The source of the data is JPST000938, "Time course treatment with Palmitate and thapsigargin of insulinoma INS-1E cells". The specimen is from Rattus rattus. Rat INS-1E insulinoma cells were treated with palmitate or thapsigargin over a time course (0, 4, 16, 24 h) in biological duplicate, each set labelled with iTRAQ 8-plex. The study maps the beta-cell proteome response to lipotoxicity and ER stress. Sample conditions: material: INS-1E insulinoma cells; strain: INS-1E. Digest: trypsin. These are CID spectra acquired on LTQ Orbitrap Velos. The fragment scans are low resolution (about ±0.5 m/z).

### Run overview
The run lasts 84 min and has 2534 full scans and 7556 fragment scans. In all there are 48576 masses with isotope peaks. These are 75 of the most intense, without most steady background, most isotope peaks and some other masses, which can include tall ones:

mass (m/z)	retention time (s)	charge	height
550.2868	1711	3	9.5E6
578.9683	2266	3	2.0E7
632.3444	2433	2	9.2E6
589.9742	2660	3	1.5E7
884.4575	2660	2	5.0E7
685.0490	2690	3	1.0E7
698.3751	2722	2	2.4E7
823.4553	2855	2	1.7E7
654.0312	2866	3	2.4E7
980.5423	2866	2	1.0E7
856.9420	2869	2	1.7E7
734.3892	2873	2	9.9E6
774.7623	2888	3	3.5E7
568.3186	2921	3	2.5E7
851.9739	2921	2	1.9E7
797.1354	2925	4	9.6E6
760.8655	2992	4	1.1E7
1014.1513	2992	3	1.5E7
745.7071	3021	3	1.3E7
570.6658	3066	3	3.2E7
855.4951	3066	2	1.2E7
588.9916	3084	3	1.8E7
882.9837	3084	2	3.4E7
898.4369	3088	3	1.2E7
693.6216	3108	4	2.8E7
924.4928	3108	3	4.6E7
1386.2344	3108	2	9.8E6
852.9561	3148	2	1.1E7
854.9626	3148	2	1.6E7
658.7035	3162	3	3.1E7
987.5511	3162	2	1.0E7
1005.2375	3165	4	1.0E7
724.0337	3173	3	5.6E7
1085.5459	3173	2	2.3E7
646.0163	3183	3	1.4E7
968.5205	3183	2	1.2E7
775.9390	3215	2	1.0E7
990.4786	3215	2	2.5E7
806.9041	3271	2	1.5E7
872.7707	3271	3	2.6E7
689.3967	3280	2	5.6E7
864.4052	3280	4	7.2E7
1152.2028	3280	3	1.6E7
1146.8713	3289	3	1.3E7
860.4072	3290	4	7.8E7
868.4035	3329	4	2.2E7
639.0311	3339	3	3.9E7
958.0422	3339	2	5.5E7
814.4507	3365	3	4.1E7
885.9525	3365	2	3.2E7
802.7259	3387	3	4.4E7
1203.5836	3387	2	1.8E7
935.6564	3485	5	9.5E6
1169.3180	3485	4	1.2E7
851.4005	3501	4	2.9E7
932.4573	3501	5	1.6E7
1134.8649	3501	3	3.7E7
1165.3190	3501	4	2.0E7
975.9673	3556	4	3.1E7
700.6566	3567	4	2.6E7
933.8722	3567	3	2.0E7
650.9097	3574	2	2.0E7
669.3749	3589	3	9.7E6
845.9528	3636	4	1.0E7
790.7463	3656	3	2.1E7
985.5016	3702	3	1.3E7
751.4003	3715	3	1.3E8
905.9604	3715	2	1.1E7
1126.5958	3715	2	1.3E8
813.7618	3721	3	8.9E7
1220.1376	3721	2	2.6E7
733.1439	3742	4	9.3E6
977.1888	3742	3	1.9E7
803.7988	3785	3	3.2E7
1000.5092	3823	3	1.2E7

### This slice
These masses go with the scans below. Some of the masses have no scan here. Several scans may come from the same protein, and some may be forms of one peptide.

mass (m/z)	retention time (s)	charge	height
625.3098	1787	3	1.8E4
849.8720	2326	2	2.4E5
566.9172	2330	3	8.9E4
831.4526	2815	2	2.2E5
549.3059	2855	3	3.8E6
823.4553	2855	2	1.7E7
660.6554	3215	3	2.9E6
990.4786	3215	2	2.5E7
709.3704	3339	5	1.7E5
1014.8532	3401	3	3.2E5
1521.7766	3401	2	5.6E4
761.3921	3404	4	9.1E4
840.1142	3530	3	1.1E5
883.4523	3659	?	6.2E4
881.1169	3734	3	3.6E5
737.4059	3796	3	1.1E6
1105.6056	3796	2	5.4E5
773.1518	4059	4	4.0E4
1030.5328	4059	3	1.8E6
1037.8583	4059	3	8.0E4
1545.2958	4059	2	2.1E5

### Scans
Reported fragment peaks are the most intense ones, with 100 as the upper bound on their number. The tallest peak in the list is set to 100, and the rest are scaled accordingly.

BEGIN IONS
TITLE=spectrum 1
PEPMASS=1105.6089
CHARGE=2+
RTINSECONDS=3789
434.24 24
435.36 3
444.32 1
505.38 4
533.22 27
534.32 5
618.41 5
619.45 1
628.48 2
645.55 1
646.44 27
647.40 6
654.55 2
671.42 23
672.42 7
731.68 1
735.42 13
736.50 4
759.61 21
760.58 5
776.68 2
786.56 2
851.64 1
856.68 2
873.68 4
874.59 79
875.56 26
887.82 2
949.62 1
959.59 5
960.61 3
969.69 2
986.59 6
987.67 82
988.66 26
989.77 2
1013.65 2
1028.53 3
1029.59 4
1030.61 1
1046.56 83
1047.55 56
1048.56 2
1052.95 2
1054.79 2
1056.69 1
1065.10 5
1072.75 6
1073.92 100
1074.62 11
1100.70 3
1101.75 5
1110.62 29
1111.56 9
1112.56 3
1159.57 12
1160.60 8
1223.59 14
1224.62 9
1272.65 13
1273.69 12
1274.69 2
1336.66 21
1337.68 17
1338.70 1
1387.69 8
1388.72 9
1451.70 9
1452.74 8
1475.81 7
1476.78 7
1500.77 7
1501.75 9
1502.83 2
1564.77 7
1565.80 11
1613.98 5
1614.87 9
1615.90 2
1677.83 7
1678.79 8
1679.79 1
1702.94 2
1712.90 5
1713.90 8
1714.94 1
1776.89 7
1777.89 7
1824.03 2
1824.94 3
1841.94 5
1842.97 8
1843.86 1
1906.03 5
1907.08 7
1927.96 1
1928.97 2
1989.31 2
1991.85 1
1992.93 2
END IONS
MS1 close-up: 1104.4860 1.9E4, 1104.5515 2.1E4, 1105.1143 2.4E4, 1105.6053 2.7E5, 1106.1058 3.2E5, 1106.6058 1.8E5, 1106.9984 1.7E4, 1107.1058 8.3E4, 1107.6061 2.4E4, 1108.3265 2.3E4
Annotated peaks:
b6 987.67
b5 874.59
y9 1110.62
b2 533.22
b3 646.44
b6 isotope 988.66
b5 isotope 875.56
b1 434.24
b4 759.61
y11 1336.66
y11 isotope 1337.68
y10 1223.59
y6 735.42
y12 1451.70
y9 isotope 1111.56
y10 isotope 1224.62
y12 isotope 1452.74
y14 isotope 1678.79
y13 1564.77
b10 1475.81
y15 1776.89
y15 isotope 1777.89
y14 1677.83
b10 isotope 1476.78
a7 1072.75
b3 isotope 647.40
b4 isotope 760.58
b2 isotope 534.32
a3 618.41
a6 959.59
a2 505.38
y6 isotope 736.50
b7 1100.70
b1 isotope 435.36
b5-H2O 856.68
b12 1702.94
Suggested sequence: (+304.21)-EVILDLIPYDNIM(+15.99)VSR (0.99)
Source protein: Sulfhydryl oxidase (Qsox2, D3ZP13, Rattus norvegicus)

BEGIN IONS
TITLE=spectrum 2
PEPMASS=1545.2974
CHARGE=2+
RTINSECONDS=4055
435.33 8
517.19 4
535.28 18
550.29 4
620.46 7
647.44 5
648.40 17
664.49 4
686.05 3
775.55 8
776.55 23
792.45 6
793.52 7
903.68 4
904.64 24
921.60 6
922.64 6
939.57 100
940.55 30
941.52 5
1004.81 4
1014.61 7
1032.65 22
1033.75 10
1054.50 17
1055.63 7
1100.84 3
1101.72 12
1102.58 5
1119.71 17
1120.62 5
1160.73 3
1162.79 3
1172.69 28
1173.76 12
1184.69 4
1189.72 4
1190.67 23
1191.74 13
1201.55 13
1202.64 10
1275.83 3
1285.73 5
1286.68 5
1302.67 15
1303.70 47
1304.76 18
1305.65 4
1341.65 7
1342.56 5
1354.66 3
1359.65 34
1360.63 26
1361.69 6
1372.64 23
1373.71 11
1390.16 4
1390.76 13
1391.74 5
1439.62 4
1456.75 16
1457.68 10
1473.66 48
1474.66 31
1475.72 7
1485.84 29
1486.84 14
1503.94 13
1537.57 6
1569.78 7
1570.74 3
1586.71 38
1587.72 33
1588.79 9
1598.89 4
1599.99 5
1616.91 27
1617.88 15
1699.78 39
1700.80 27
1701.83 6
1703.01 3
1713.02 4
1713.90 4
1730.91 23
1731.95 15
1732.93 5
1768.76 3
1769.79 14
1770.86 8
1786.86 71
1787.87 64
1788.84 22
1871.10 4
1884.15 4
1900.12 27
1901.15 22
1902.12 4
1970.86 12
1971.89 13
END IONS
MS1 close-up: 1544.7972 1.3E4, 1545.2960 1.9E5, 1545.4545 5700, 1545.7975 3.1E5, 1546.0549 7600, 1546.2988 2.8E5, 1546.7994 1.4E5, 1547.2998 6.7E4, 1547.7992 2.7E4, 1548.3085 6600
Annotated peaks:
y7 939.57
y15 1786.86
y15 isotope 1787.87
y12 1473.66
b9 1303.70
y14 1699.78
y13 1586.71
y11 1359.65
y13 isotope 1587.72
y12 isotope 1474.66
y7 isotope 940.55
b11-H2O 1485.84
b8-H2O 1172.69
y14 isotope 1700.80
y16 1900.12
b12 1616.91
y11 isotope 1360.63
b5 904.64
b8 1190.67
b13 1730.91
b10-H2O 1372.64
b4 776.55
y16 isotope 1901.15
b6 1032.65
b2 535.28
b9 isotope 1304.76
b3 648.40
b7 1119.71
y8 1054.50
b12 isotope 1617.88
y10 1302.67
b13 isotope 1731.95
y17 isotope 1971.89
y9 1201.55
b11 1503.94
b10 1390.76
b8 isotope 1191.74
y17 1970.86
b8-H2O isotope 1173.76
b7-H2O 1101.72
y9 isotope 1202.64
b6 isotope 1033.75
y3 435.33
y11-H2O 1341.65
y8 isotope 1055.63
y13-NH3 1569.78
b6-H2O 1014.61
a3 620.46
y6 792.45
b9-H2O 1285.73
b7 isotope 1120.62
b12-NH3 1599.99
b10 isotope 1391.74
y4 550.29
b13-H2O 1713.02
b12-H2O 1598.89
b2-H2O 517.19
b15-H2O 1871.10
y13-NH3 isotope 1570.74
y15-H2O 1768.76
a9 1275.83
Suggested sequence: (+304.21)-TEIQQQSALSLLNGTFDFQNDFLR (0.98)
Source protein: Signal recognition particle receptor subunit alpha (Srpra, Q3KRC3, Rattus norvegicus)

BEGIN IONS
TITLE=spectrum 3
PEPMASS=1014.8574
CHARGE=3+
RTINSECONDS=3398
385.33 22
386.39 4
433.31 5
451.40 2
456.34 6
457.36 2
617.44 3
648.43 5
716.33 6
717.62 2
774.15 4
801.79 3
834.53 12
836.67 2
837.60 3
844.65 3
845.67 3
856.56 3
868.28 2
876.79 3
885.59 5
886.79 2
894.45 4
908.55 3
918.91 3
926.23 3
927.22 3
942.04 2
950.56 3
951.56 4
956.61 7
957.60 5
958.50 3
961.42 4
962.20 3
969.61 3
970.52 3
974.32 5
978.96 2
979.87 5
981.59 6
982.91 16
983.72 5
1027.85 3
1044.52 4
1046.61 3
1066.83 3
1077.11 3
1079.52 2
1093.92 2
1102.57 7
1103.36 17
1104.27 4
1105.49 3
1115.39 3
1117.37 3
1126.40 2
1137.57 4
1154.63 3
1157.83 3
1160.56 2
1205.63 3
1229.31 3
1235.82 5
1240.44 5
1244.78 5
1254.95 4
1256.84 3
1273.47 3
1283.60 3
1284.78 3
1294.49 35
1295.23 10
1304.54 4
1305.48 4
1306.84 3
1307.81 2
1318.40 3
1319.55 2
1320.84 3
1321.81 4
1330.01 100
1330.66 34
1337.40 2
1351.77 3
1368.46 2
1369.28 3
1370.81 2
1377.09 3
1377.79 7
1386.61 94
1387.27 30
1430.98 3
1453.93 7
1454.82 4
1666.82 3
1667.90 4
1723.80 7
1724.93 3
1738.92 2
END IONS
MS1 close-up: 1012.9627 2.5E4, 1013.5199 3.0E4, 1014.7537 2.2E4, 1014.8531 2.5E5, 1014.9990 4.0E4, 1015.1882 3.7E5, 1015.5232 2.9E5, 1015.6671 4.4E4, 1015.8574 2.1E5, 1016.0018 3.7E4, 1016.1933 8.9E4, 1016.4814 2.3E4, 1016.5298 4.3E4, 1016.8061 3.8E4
Annotated peaks:
b22^2 1330.01
b23^2 1386.61
b21^2 1294.49
y3 385.33
b10 1453.93
y9 956.61
y4 456.34
y9 isotope 957.60
b1 433.31
y8 885.59
b10 isotope 1454.82
y3 isotope 386.39
b5 844.65
b7 1154.63
b3 617.44
y8 isotope 886.79
Suggested sequence: (+304.21)-QALVQYM(+15.99)EGLNVADYAASDQVALPR (0.90)
Source protein: Zinc finger CCCH-type containing 7B (Zc3h7b, A0ABK0L6W0, Rattus norvegicus)

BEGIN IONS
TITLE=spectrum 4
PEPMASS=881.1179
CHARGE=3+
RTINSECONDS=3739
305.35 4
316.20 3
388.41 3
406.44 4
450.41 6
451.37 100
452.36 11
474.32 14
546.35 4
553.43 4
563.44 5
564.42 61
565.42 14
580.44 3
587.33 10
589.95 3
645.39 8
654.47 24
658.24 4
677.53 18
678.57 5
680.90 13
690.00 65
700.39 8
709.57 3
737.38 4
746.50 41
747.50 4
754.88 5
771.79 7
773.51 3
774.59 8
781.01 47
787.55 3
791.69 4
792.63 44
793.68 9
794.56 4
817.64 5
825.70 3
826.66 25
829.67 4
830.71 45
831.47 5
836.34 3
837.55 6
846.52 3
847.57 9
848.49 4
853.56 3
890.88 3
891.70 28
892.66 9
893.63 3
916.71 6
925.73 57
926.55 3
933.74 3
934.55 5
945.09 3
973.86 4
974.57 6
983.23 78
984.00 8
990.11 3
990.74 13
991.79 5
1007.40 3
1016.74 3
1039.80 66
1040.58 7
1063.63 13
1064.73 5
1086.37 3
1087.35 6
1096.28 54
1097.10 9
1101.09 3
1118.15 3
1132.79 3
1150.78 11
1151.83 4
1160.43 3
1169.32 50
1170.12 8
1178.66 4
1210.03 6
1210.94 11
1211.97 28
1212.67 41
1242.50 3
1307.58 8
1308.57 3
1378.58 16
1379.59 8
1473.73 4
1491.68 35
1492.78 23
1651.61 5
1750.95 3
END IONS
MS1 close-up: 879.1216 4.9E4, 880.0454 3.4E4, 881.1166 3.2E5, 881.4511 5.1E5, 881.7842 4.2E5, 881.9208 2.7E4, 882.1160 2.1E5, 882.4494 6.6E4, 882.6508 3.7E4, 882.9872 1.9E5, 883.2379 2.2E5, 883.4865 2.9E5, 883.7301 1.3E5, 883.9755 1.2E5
Annotated peaks:
y1 451.37
b14^2 983.23
b15^2 1039.80
b9^2 690.00
y2 564.42
b13^2 925.73
b16^2 1096.28
y11-H2O^2 781.01
y4 792.63
b10^2 746.50
b10 1491.68
y5 891.70
b11^2 826.66
b8^2 654.47
b10 isotope 1492.78
y3 677.53
b9 1378.58
y2 isotope 565.42
b6 1063.63
b9-H2O^2 680.90
y6 990.74
y7 1150.78
y1 isotope 452.36
b4 847.57
y4 isotope 793.68
y5 isotope 892.66
b8-H2O^2 645.39
y4-H2O 774.59
b9 isotope 1379.59
b3 700.39
b8 1307.58
y3 isotope 678.57
b5 934.55
y6 isotope 991.79
b6 isotope 1064.73
b4 isotope 848.49
b7 1178.66
b2 553.43
y7 isotope 1151.83
b1 406.44
b10-H2O 1473.73
b10-H2O^2 737.38
b8 isotope 1308.57
b12 1750.95
b7-H2O 1160.43
y7-H2O 1132.79
Suggested sequence: (+304.21)-TM(+15.99)M(+15.99)FSEDEALC(+57.02)VVDLLK(+304.21) (0.99)
Source protein: Kinectin 1 (Ktn1, A0A8I6A4W2, Rattus norvegicus)

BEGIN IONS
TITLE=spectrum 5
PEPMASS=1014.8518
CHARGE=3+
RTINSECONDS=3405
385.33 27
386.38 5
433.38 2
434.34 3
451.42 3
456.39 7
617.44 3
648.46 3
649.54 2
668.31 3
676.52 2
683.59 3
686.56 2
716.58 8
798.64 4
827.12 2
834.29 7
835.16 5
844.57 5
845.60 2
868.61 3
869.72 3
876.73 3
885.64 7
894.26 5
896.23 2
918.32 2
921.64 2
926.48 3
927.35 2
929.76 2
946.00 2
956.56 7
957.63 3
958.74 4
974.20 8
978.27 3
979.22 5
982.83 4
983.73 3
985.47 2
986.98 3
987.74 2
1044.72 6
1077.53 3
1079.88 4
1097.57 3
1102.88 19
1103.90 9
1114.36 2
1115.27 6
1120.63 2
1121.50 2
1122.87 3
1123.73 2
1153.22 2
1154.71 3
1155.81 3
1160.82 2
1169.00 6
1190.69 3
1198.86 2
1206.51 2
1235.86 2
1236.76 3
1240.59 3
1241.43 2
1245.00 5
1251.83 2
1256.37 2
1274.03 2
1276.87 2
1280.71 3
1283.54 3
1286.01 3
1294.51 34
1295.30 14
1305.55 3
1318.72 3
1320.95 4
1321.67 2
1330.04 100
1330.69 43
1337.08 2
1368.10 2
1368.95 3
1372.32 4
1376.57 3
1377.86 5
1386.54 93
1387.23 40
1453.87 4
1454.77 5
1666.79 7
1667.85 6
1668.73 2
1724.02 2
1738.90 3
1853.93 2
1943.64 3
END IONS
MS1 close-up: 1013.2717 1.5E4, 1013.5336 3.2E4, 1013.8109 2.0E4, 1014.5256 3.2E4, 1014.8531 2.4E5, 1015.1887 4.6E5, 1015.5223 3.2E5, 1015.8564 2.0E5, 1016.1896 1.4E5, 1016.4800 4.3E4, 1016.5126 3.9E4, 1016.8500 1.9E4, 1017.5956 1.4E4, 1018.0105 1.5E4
The same precursor as scan 3 and at about the same time. Recurring here: scan 3's b10, b21^2, b22^2, b23^2, y3, y4, y8 and y9.
Annotated peaks:
b22^2 1330.04
b23^2 1386.54
b21^2 1294.51
y3 385.33
b4 716.58
y4 456.39
y8 885.64
y9 956.56
y3 isotope 386.38
b5 844.57
b10 1453.87
y7 798.64
b3 617.44
y9 isotope 957.63
y11 1190.69
b7 1154.71
b7 isotope 1155.81
y6 683.59
b1 433.38
b5 isotope 845.60
Suggested sequence: (+304.21)-QALVQYM(+15.99)EGLNVADYAASDQVALPR (0.90)
Source protein: Zinc finger CCCH-type containing 7B (Zc3h7b, A0ABK0L6W0, Rattus norvegicus)

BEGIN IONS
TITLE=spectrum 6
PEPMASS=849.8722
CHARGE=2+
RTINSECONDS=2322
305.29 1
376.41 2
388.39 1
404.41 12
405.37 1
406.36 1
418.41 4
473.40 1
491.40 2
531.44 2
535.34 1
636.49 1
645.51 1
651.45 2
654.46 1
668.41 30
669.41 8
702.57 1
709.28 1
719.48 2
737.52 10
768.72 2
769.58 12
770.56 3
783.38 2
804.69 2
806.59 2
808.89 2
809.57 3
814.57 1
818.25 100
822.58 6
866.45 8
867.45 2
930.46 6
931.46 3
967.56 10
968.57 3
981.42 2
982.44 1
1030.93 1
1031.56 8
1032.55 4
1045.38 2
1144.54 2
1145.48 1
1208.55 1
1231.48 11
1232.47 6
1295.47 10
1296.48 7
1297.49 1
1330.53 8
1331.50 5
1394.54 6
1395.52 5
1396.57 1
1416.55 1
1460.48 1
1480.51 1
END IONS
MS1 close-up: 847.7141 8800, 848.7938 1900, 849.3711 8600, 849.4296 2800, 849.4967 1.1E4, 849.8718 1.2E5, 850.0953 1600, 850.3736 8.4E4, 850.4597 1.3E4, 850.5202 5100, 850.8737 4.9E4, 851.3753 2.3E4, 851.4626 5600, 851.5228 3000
Annotated peaks:
y5 668.41
b4 769.58
b1 404.41
y10 1295.47
y5 isotope 669.41
b6 1031.56
y10 isotope 1296.48
y7 930.46
b6 isotope 1032.55
b4 isotope 770.56
y7 isotope 931.46
a1 376.41
b1 isotope 405.37
Suggested sequence: (+304.21)-VSYDM(+15.99)DGFC(+57.02)ER (0.99)
Source protein: Unconventional myosin-Ie (Myo1e, Q63356, Rattus norvegicus)

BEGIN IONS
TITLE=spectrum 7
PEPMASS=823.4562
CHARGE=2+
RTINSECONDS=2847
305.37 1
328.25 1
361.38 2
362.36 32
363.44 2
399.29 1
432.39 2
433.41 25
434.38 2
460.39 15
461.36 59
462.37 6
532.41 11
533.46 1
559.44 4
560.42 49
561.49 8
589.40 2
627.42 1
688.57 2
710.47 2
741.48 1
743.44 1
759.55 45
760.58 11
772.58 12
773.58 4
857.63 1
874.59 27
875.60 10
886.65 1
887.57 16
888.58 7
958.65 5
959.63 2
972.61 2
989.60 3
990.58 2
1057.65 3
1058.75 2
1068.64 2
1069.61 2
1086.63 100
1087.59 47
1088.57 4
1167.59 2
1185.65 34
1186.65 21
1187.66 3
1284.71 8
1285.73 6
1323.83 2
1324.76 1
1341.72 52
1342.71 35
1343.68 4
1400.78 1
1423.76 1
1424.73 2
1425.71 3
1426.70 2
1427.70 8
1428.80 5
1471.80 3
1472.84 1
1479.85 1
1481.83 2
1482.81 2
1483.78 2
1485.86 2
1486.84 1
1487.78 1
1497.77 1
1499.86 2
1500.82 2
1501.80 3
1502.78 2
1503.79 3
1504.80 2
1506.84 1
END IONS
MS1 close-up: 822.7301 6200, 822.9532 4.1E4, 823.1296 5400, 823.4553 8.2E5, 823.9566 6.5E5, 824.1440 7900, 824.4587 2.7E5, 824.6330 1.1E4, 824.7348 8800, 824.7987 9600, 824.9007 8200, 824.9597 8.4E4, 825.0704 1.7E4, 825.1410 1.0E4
Annotated peaks:
y10 1086.63
b2 461.36
b3 560.42
y10 isotope 1087.59
y7 759.55
y11 1185.65
b1 362.36
y8 874.59
a2 433.41
b6 887.57
y4 460.39
b5 772.58
y7 isotope 760.58
a3 532.41
y8 isotope 875.60
b3 isotope 561.49
y12 1284.71
b6 isotope 888.58
y12 isotope 1285.73
b2 isotope 462.37
b7 958.65
b5 isotope 773.58
b8 1057.65
y9 989.60
b12 1471.80
b1 isotope 363.44
y6 688.57
y10-H2O 1068.64
y9 isotope 990.58
y5 589.40
b7 isotope 959.63
b8 isotope 1058.75
b12 isotope 1472.84
Suggested sequence: (+304.21)-GVVPDDAVETLAR (0.99)
Source protein: Calpastatin (Cast, P27321, Rattus norvegicus)

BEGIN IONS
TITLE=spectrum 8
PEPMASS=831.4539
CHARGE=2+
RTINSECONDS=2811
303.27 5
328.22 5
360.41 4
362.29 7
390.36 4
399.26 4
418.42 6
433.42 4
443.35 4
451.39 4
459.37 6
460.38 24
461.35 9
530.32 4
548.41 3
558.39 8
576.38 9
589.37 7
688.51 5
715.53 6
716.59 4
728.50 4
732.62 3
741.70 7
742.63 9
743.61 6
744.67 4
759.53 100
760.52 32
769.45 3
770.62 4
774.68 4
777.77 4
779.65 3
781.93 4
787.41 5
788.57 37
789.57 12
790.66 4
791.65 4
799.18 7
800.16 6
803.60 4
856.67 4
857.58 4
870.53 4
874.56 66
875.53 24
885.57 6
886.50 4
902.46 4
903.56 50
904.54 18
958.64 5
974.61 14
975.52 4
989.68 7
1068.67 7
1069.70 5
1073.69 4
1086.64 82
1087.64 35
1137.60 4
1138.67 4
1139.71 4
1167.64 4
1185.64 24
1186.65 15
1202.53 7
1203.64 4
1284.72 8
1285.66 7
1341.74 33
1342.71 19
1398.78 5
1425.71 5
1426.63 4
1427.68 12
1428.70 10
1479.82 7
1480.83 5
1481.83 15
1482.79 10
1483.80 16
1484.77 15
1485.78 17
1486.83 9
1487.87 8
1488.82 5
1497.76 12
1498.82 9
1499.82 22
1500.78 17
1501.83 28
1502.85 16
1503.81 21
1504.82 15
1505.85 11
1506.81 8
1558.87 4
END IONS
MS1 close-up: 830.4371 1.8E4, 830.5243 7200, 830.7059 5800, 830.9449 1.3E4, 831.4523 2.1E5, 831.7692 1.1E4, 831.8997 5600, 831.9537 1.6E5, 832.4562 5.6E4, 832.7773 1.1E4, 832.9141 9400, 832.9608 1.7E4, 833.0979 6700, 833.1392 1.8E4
Annotated peaks: none made
Suggested sequence: none found

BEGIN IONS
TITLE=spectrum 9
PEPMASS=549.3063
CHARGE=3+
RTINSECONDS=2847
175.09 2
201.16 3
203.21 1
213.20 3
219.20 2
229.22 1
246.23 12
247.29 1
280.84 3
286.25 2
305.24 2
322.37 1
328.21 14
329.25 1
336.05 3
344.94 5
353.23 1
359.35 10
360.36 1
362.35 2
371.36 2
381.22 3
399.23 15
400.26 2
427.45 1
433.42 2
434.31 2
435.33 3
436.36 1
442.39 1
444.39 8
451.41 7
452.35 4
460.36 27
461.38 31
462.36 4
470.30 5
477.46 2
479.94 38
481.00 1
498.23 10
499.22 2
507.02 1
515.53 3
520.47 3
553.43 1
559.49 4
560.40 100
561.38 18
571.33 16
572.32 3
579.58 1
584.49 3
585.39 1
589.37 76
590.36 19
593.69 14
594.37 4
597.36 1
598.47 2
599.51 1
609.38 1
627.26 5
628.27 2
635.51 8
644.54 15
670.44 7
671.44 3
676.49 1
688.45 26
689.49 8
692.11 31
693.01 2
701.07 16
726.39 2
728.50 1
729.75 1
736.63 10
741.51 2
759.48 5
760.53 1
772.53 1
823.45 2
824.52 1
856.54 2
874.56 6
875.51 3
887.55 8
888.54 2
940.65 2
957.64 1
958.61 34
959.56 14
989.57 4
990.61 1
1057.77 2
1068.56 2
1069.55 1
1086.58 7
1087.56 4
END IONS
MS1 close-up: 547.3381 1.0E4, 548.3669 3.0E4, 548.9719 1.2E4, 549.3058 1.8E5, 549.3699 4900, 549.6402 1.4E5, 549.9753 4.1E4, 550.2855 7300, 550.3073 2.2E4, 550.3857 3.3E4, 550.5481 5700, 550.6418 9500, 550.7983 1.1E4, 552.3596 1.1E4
Same neutral mass as scan 7, at another charge and at about the same time. Shared peaks include scan 7's b8, y4, y5, y6, y7, y8, y9 and y10.
Annotated peaks:
b3 560.40
y5 589.37
b7^2 479.94
b7 958.61
b2 461.38
b11-H2O^2 692.11
y4 460.36
y6 688.45
y5 isotope 590.36
b3 isotope 561.38
y5-H2O 571.33
b11^2 701.07
b10^2 644.54
y11^2 or b9^2 593.69
b7 isotope 959.56
y2 246.23
b12^2 736.63
y3 359.35
b6^2 444.39
y6 isotope 689.49
b6 887.55
y10 1086.58
y6-H2O 670.44
y8 874.56
y6^2 344.94
y7 759.48
b2 isotope 462.36
y10 isotope 1087.56
y9 989.57
y5-H2O isotope 572.32
b6-H2O^2 435.33
y8 isotope 875.51
y8-H2O 856.54
b8 1057.77
y1 175.09
b6 isotope 888.54
b1 362.35
y9 isotope 990.61
y7 isotope 760.53
y3 isotope 360.36
Suggested sequence: (+304.21)-GVVPDDAVETLAR (0.99)
Source protein: Calpastatin (Cast, P27321, Rattus norvegicus)

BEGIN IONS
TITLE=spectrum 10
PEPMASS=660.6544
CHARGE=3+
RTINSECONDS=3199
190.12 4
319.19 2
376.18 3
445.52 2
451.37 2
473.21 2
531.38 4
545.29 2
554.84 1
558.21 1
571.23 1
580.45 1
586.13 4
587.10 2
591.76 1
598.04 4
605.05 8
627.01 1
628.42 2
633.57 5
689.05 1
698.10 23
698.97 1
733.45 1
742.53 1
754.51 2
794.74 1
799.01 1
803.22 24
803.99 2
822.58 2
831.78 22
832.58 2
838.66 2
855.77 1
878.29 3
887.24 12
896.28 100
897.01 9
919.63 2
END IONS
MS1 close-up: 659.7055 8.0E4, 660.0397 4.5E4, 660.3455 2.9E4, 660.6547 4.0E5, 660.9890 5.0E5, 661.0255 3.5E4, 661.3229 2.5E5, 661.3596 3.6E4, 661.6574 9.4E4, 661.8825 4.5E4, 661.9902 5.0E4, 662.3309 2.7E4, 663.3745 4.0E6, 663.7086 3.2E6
Annotated peaks:
y17^2 896.28
y15^2 803.22
y13^2 698.10
y16^2 831.78
y17-H2O^2 887.24
y11^2 605.05
b1 190.12
y17^3 598.04
y10^2 531.38
b3 376.18
y6-H2O 628.42
Suggested sequence: (+42.01)-M(+15.99)EGPLSVFGDRSTGEAIR (0.99)
Source protein: T-complex protein 1 subunit alpha (Tcp1, P28480, Rattus norvegicus)

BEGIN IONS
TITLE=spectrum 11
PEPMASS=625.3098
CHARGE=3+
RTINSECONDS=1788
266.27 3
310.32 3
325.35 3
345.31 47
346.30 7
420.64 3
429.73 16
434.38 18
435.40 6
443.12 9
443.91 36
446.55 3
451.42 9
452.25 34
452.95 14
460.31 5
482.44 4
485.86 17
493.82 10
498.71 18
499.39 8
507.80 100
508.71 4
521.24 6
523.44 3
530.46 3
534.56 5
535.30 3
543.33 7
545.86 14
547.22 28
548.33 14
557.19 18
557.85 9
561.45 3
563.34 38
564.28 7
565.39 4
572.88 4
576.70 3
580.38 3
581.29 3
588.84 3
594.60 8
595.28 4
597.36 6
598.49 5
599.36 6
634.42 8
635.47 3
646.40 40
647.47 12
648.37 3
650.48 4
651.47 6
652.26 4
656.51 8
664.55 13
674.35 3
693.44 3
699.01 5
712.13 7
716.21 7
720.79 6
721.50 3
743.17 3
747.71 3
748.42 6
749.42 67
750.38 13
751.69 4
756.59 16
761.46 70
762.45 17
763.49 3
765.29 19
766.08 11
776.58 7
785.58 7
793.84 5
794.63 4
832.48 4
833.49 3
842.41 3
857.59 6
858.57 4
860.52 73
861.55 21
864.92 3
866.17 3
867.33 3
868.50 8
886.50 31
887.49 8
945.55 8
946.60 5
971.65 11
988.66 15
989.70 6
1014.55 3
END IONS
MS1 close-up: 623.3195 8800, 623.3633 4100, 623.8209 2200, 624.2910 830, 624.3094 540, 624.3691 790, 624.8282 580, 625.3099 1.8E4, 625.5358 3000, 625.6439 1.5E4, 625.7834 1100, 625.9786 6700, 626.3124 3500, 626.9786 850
Annotated peaks:
b6^2 507.80
y8 860.52
y7 761.46
b4 749.42
y3 345.31
y6 646.40
b2 or y10^2 563.34
b5^2 443.91
b5 886.50
y5 547.22
y8 isotope 861.55
b11^2 765.29
b1 434.38
y9-H2O^2 485.86
y7 isotope 762.45
b11-H2O^2 756.59
y9 988.66
b4 isotope 750.38
b9^2 664.55
y6 isotope 647.47
b3 634.42
b5-H2O 868.50
y12^2 656.51
b5 isotope 887.49
y9 isotope 989.70
b1 isotope 435.40
y4 460.31
b6 1014.55
b3 isotope 635.47
Suggested sequence: (+304.21)-EEADHQVDVSDGIR (0.99)
Source protein: Guanine nucleotide exchange factor DBS (Mcf2l, Q63406, Rattus norvegicus)

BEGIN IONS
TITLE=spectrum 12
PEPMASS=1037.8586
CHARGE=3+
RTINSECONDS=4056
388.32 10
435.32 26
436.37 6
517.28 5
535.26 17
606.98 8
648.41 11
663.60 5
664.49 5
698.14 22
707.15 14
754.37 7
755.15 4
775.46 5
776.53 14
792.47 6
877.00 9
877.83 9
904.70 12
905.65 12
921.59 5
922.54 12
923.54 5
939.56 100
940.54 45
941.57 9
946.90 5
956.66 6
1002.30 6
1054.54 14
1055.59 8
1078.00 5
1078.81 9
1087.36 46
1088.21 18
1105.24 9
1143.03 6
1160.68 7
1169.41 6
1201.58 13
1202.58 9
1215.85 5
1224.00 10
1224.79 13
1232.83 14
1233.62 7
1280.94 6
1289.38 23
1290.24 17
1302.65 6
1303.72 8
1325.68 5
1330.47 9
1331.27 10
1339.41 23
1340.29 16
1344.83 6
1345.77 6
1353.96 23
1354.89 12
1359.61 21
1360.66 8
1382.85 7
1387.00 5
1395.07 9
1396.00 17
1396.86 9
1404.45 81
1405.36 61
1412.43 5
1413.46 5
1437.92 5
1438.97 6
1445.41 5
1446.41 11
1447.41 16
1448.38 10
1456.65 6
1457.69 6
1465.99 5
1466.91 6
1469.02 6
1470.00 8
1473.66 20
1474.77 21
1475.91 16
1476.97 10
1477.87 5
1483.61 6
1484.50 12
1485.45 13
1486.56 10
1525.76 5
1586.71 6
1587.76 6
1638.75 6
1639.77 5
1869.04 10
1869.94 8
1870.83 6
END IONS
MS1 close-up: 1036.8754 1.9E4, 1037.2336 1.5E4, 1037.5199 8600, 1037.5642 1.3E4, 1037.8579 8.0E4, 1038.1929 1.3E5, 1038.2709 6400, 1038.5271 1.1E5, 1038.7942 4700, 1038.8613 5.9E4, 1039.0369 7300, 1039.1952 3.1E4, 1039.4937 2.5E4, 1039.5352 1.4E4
Annotated peaks: none made
Suggested sequence: unidentified

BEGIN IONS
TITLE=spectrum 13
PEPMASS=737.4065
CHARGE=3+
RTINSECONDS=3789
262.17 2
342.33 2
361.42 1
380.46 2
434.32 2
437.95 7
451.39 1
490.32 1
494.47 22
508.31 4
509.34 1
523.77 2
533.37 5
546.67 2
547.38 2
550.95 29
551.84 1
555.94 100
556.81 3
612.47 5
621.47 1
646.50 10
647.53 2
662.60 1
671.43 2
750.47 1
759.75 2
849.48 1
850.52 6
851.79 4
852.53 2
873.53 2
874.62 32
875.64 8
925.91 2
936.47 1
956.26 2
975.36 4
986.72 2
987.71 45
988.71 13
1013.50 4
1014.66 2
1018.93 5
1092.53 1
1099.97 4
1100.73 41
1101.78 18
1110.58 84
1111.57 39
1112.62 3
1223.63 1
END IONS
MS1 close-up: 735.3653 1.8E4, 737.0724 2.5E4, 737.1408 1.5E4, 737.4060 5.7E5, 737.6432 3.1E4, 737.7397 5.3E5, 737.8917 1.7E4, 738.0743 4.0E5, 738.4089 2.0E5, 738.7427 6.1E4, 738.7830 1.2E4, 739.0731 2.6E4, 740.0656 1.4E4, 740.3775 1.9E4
The same neutral mass as scan 1, in a different charge state and at about the same time. Shared peaks include that scan's b1, b2, b3, b5, b6, b7, y9 and y10.
Annotated peaks:
y9^2 555.94
y9 1110.58
b6 987.71
b7 1100.73
y9 isotope 1111.57
b5 874.62
b7^2 550.95
b6^2 494.47
b7 isotope 1101.78
b6 isotope 988.71
b3 646.50
b5 isotope 875.64
b5^2 437.95
y7 850.52
y10^2 612.47
b2 533.37
y4 508.31
b14^2 975.36
y8 1013.50
b3 isotope 647.53
y2 262.17
y8 isotope 1014.66
b1 434.32
y10 1223.63
y4 isotope 509.34
Suggested sequence: (+304.21)-EVILDLIPYDNIM(+15.99)VSR (0.99)
Source protein: Sulfhydryl oxidase (Qsox2, D3ZP13, Rattus norvegicus)

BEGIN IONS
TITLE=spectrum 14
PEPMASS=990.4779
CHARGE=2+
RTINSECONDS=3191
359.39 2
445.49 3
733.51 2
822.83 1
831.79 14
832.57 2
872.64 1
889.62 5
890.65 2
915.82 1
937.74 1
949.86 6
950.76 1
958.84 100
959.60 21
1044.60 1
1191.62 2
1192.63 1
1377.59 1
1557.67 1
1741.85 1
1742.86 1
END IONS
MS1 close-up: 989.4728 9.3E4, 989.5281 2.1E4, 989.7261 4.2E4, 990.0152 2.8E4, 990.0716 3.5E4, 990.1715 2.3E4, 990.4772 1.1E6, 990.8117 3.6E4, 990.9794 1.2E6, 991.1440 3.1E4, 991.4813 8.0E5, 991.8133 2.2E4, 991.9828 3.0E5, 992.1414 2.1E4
Annotated peaks:
y16^2 831.79
y8 889.62
a4 445.49
y7 733.51
y3 359.39
y8 isotope 890.65
Suggested sequence: (+42.01)-M(+15.99)EGPLSVFGDRSTGEAIR (0.60)
Source protein: T-complex protein 1 subunit alpha (Tcp1, P28480, Rattus norvegicus), if the peptide is right

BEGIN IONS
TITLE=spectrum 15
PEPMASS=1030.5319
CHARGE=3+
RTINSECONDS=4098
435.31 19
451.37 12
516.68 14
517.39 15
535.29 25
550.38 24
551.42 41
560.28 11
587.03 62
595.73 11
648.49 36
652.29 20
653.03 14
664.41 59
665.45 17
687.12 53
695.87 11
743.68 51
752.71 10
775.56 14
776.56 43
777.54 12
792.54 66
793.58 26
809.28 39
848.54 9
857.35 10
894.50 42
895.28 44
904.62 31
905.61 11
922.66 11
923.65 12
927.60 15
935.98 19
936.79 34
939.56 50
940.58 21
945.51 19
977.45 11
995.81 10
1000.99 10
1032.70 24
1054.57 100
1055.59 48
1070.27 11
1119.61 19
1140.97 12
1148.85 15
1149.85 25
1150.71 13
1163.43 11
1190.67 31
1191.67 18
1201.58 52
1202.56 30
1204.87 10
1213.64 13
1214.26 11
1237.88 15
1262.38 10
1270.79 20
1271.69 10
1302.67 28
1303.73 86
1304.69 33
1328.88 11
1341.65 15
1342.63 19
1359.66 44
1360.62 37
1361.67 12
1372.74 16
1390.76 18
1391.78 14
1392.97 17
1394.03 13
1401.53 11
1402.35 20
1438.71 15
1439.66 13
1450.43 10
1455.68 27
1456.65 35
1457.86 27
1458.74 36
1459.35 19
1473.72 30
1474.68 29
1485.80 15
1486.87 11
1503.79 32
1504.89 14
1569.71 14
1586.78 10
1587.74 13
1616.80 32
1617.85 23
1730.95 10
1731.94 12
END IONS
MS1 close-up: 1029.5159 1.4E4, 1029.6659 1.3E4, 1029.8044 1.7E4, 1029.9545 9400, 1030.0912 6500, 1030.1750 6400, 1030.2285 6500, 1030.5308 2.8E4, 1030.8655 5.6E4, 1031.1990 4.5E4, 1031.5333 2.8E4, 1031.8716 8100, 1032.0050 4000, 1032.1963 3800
The same neutral mass as scan 2, at another charge. Recurring here: scan 2's y6, y7, y8, y9, y10, y11, y12 and y13.
Annotated peaks:
y8 1054.57
b9 1303.73
y6 792.54
y5 664.41
y9 1201.58
y7 939.56
y8 isotope 1055.59
y11 1359.66
b4 776.56
b12^2 809.28
y11 isotope 1360.62
b23^2 1458.74
b3 648.49
b9 isotope 1304.69
b11 1503.79
b5 904.62
b8 1190.67
y9 isotope 1202.56
y12 1473.72
y12 isotope 1474.68
y10 1302.67
y6 isotope 793.58
b18^2 1149.85
b2 535.29
y4 550.38
b6 1032.70
y7 isotope 940.58
b20^2 1270.79
b7 1119.61
y3 435.31
y11-NH3 or y23^2 1342.63
b8 isotope 1191.67
b10 1390.76
b22-H2O^2 1392.97
y5 isotope 665.45
y11-H2O 1341.65
b2-H2O 517.39
b10 isotope 1391.78
b11 isotope 1504.89
b4 isotope 777.54
b13 isotope 1731.94
b5 isotope 905.61
b13 1730.95
b19-H2O^2 1204.87
y13 1586.78
Suggested sequence: (+304.21)-TEIQQQSALSLLNGTFDFQNDFLR (0.99)
Source protein: Signal recognition particle receptor subunit alpha (Srpra, Q3KRC3, Rattus norvegicus)

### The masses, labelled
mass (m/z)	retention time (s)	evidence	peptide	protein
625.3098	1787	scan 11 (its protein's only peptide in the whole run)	(+304.21)-EEADHQVDVSDGIR	Mcf2l (rests on one peptide)
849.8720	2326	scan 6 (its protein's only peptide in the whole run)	(+304.21)-VSYDM(+15.99)DGFC(+57.02)ER	Myo1e (rests on one peptide)
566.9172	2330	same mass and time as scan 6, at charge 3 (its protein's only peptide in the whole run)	(+304.21)-VSYDM(+15.99)DGFC(+57.02)ER	Myo1e (rests on one peptide)
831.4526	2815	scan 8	unlabelled	-
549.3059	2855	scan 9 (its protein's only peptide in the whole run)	(+304.21)-GVVPDDAVETLAR	Cast (rests on one peptide)
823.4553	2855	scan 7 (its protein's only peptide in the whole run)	(+304.21)-GVVPDDAVETLAR	Cast (rests on one peptide)
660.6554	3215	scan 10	(+42.01)-M(+15.99)EGPLSVFGDRSTGEAIR	Tcp1
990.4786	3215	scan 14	(+42.01)-M(+15.99)EGPLSVFGDRSTGEAIR (uncertain)	Tcp1, if the peptide is right
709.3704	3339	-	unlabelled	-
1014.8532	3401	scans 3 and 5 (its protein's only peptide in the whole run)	(+304.21)-QALVQYM(+15.99)EGLNVADYAASDQVALPR	Zc3h7b (rests on one peptide)
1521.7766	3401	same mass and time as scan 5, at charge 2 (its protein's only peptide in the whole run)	(+304.21)-QALVQYM(+15.99)EGLNVADYAASDQVALPR	Zc3h7b (rests on one peptide)
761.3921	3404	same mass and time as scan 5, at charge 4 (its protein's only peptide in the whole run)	(+304.21)-QALVQYM(+15.99)EGLNVADYAASDQVALPR	Zc3h7b (rests on one peptide)
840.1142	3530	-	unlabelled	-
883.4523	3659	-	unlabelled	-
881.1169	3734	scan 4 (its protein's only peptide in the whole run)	(+304.21)-TM(+15.99)M(+15.99)FSEDEALC(+57.02)VVDLLK(+304.21)	Ktn1 (rests on one peptide)
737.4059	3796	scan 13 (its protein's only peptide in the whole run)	(+304.21)-EVILDLIPYDNIM(+15.99)VSR	Qsox2 (rests on one peptide)
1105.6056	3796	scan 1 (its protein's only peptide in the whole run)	(+304.21)-EVILDLIPYDNIM(+15.99)VSR	Qsox2 (rests on one peptide)
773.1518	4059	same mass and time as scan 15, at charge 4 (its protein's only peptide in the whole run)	(+304.21)-TEIQQQSALSLLNGTFDFQNDFLR	Srpra (rests on one peptide)
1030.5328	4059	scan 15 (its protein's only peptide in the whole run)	(+304.21)-TEIQQQSALSLLNGTFDFQNDFLR	Srpra (rests on one peptide)
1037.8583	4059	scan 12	unlabelled	-
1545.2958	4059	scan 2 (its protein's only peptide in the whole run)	(+304.21)-TEIQQQSALSLLNGTFDFQNDFLR	Srpra (rests on one peptide)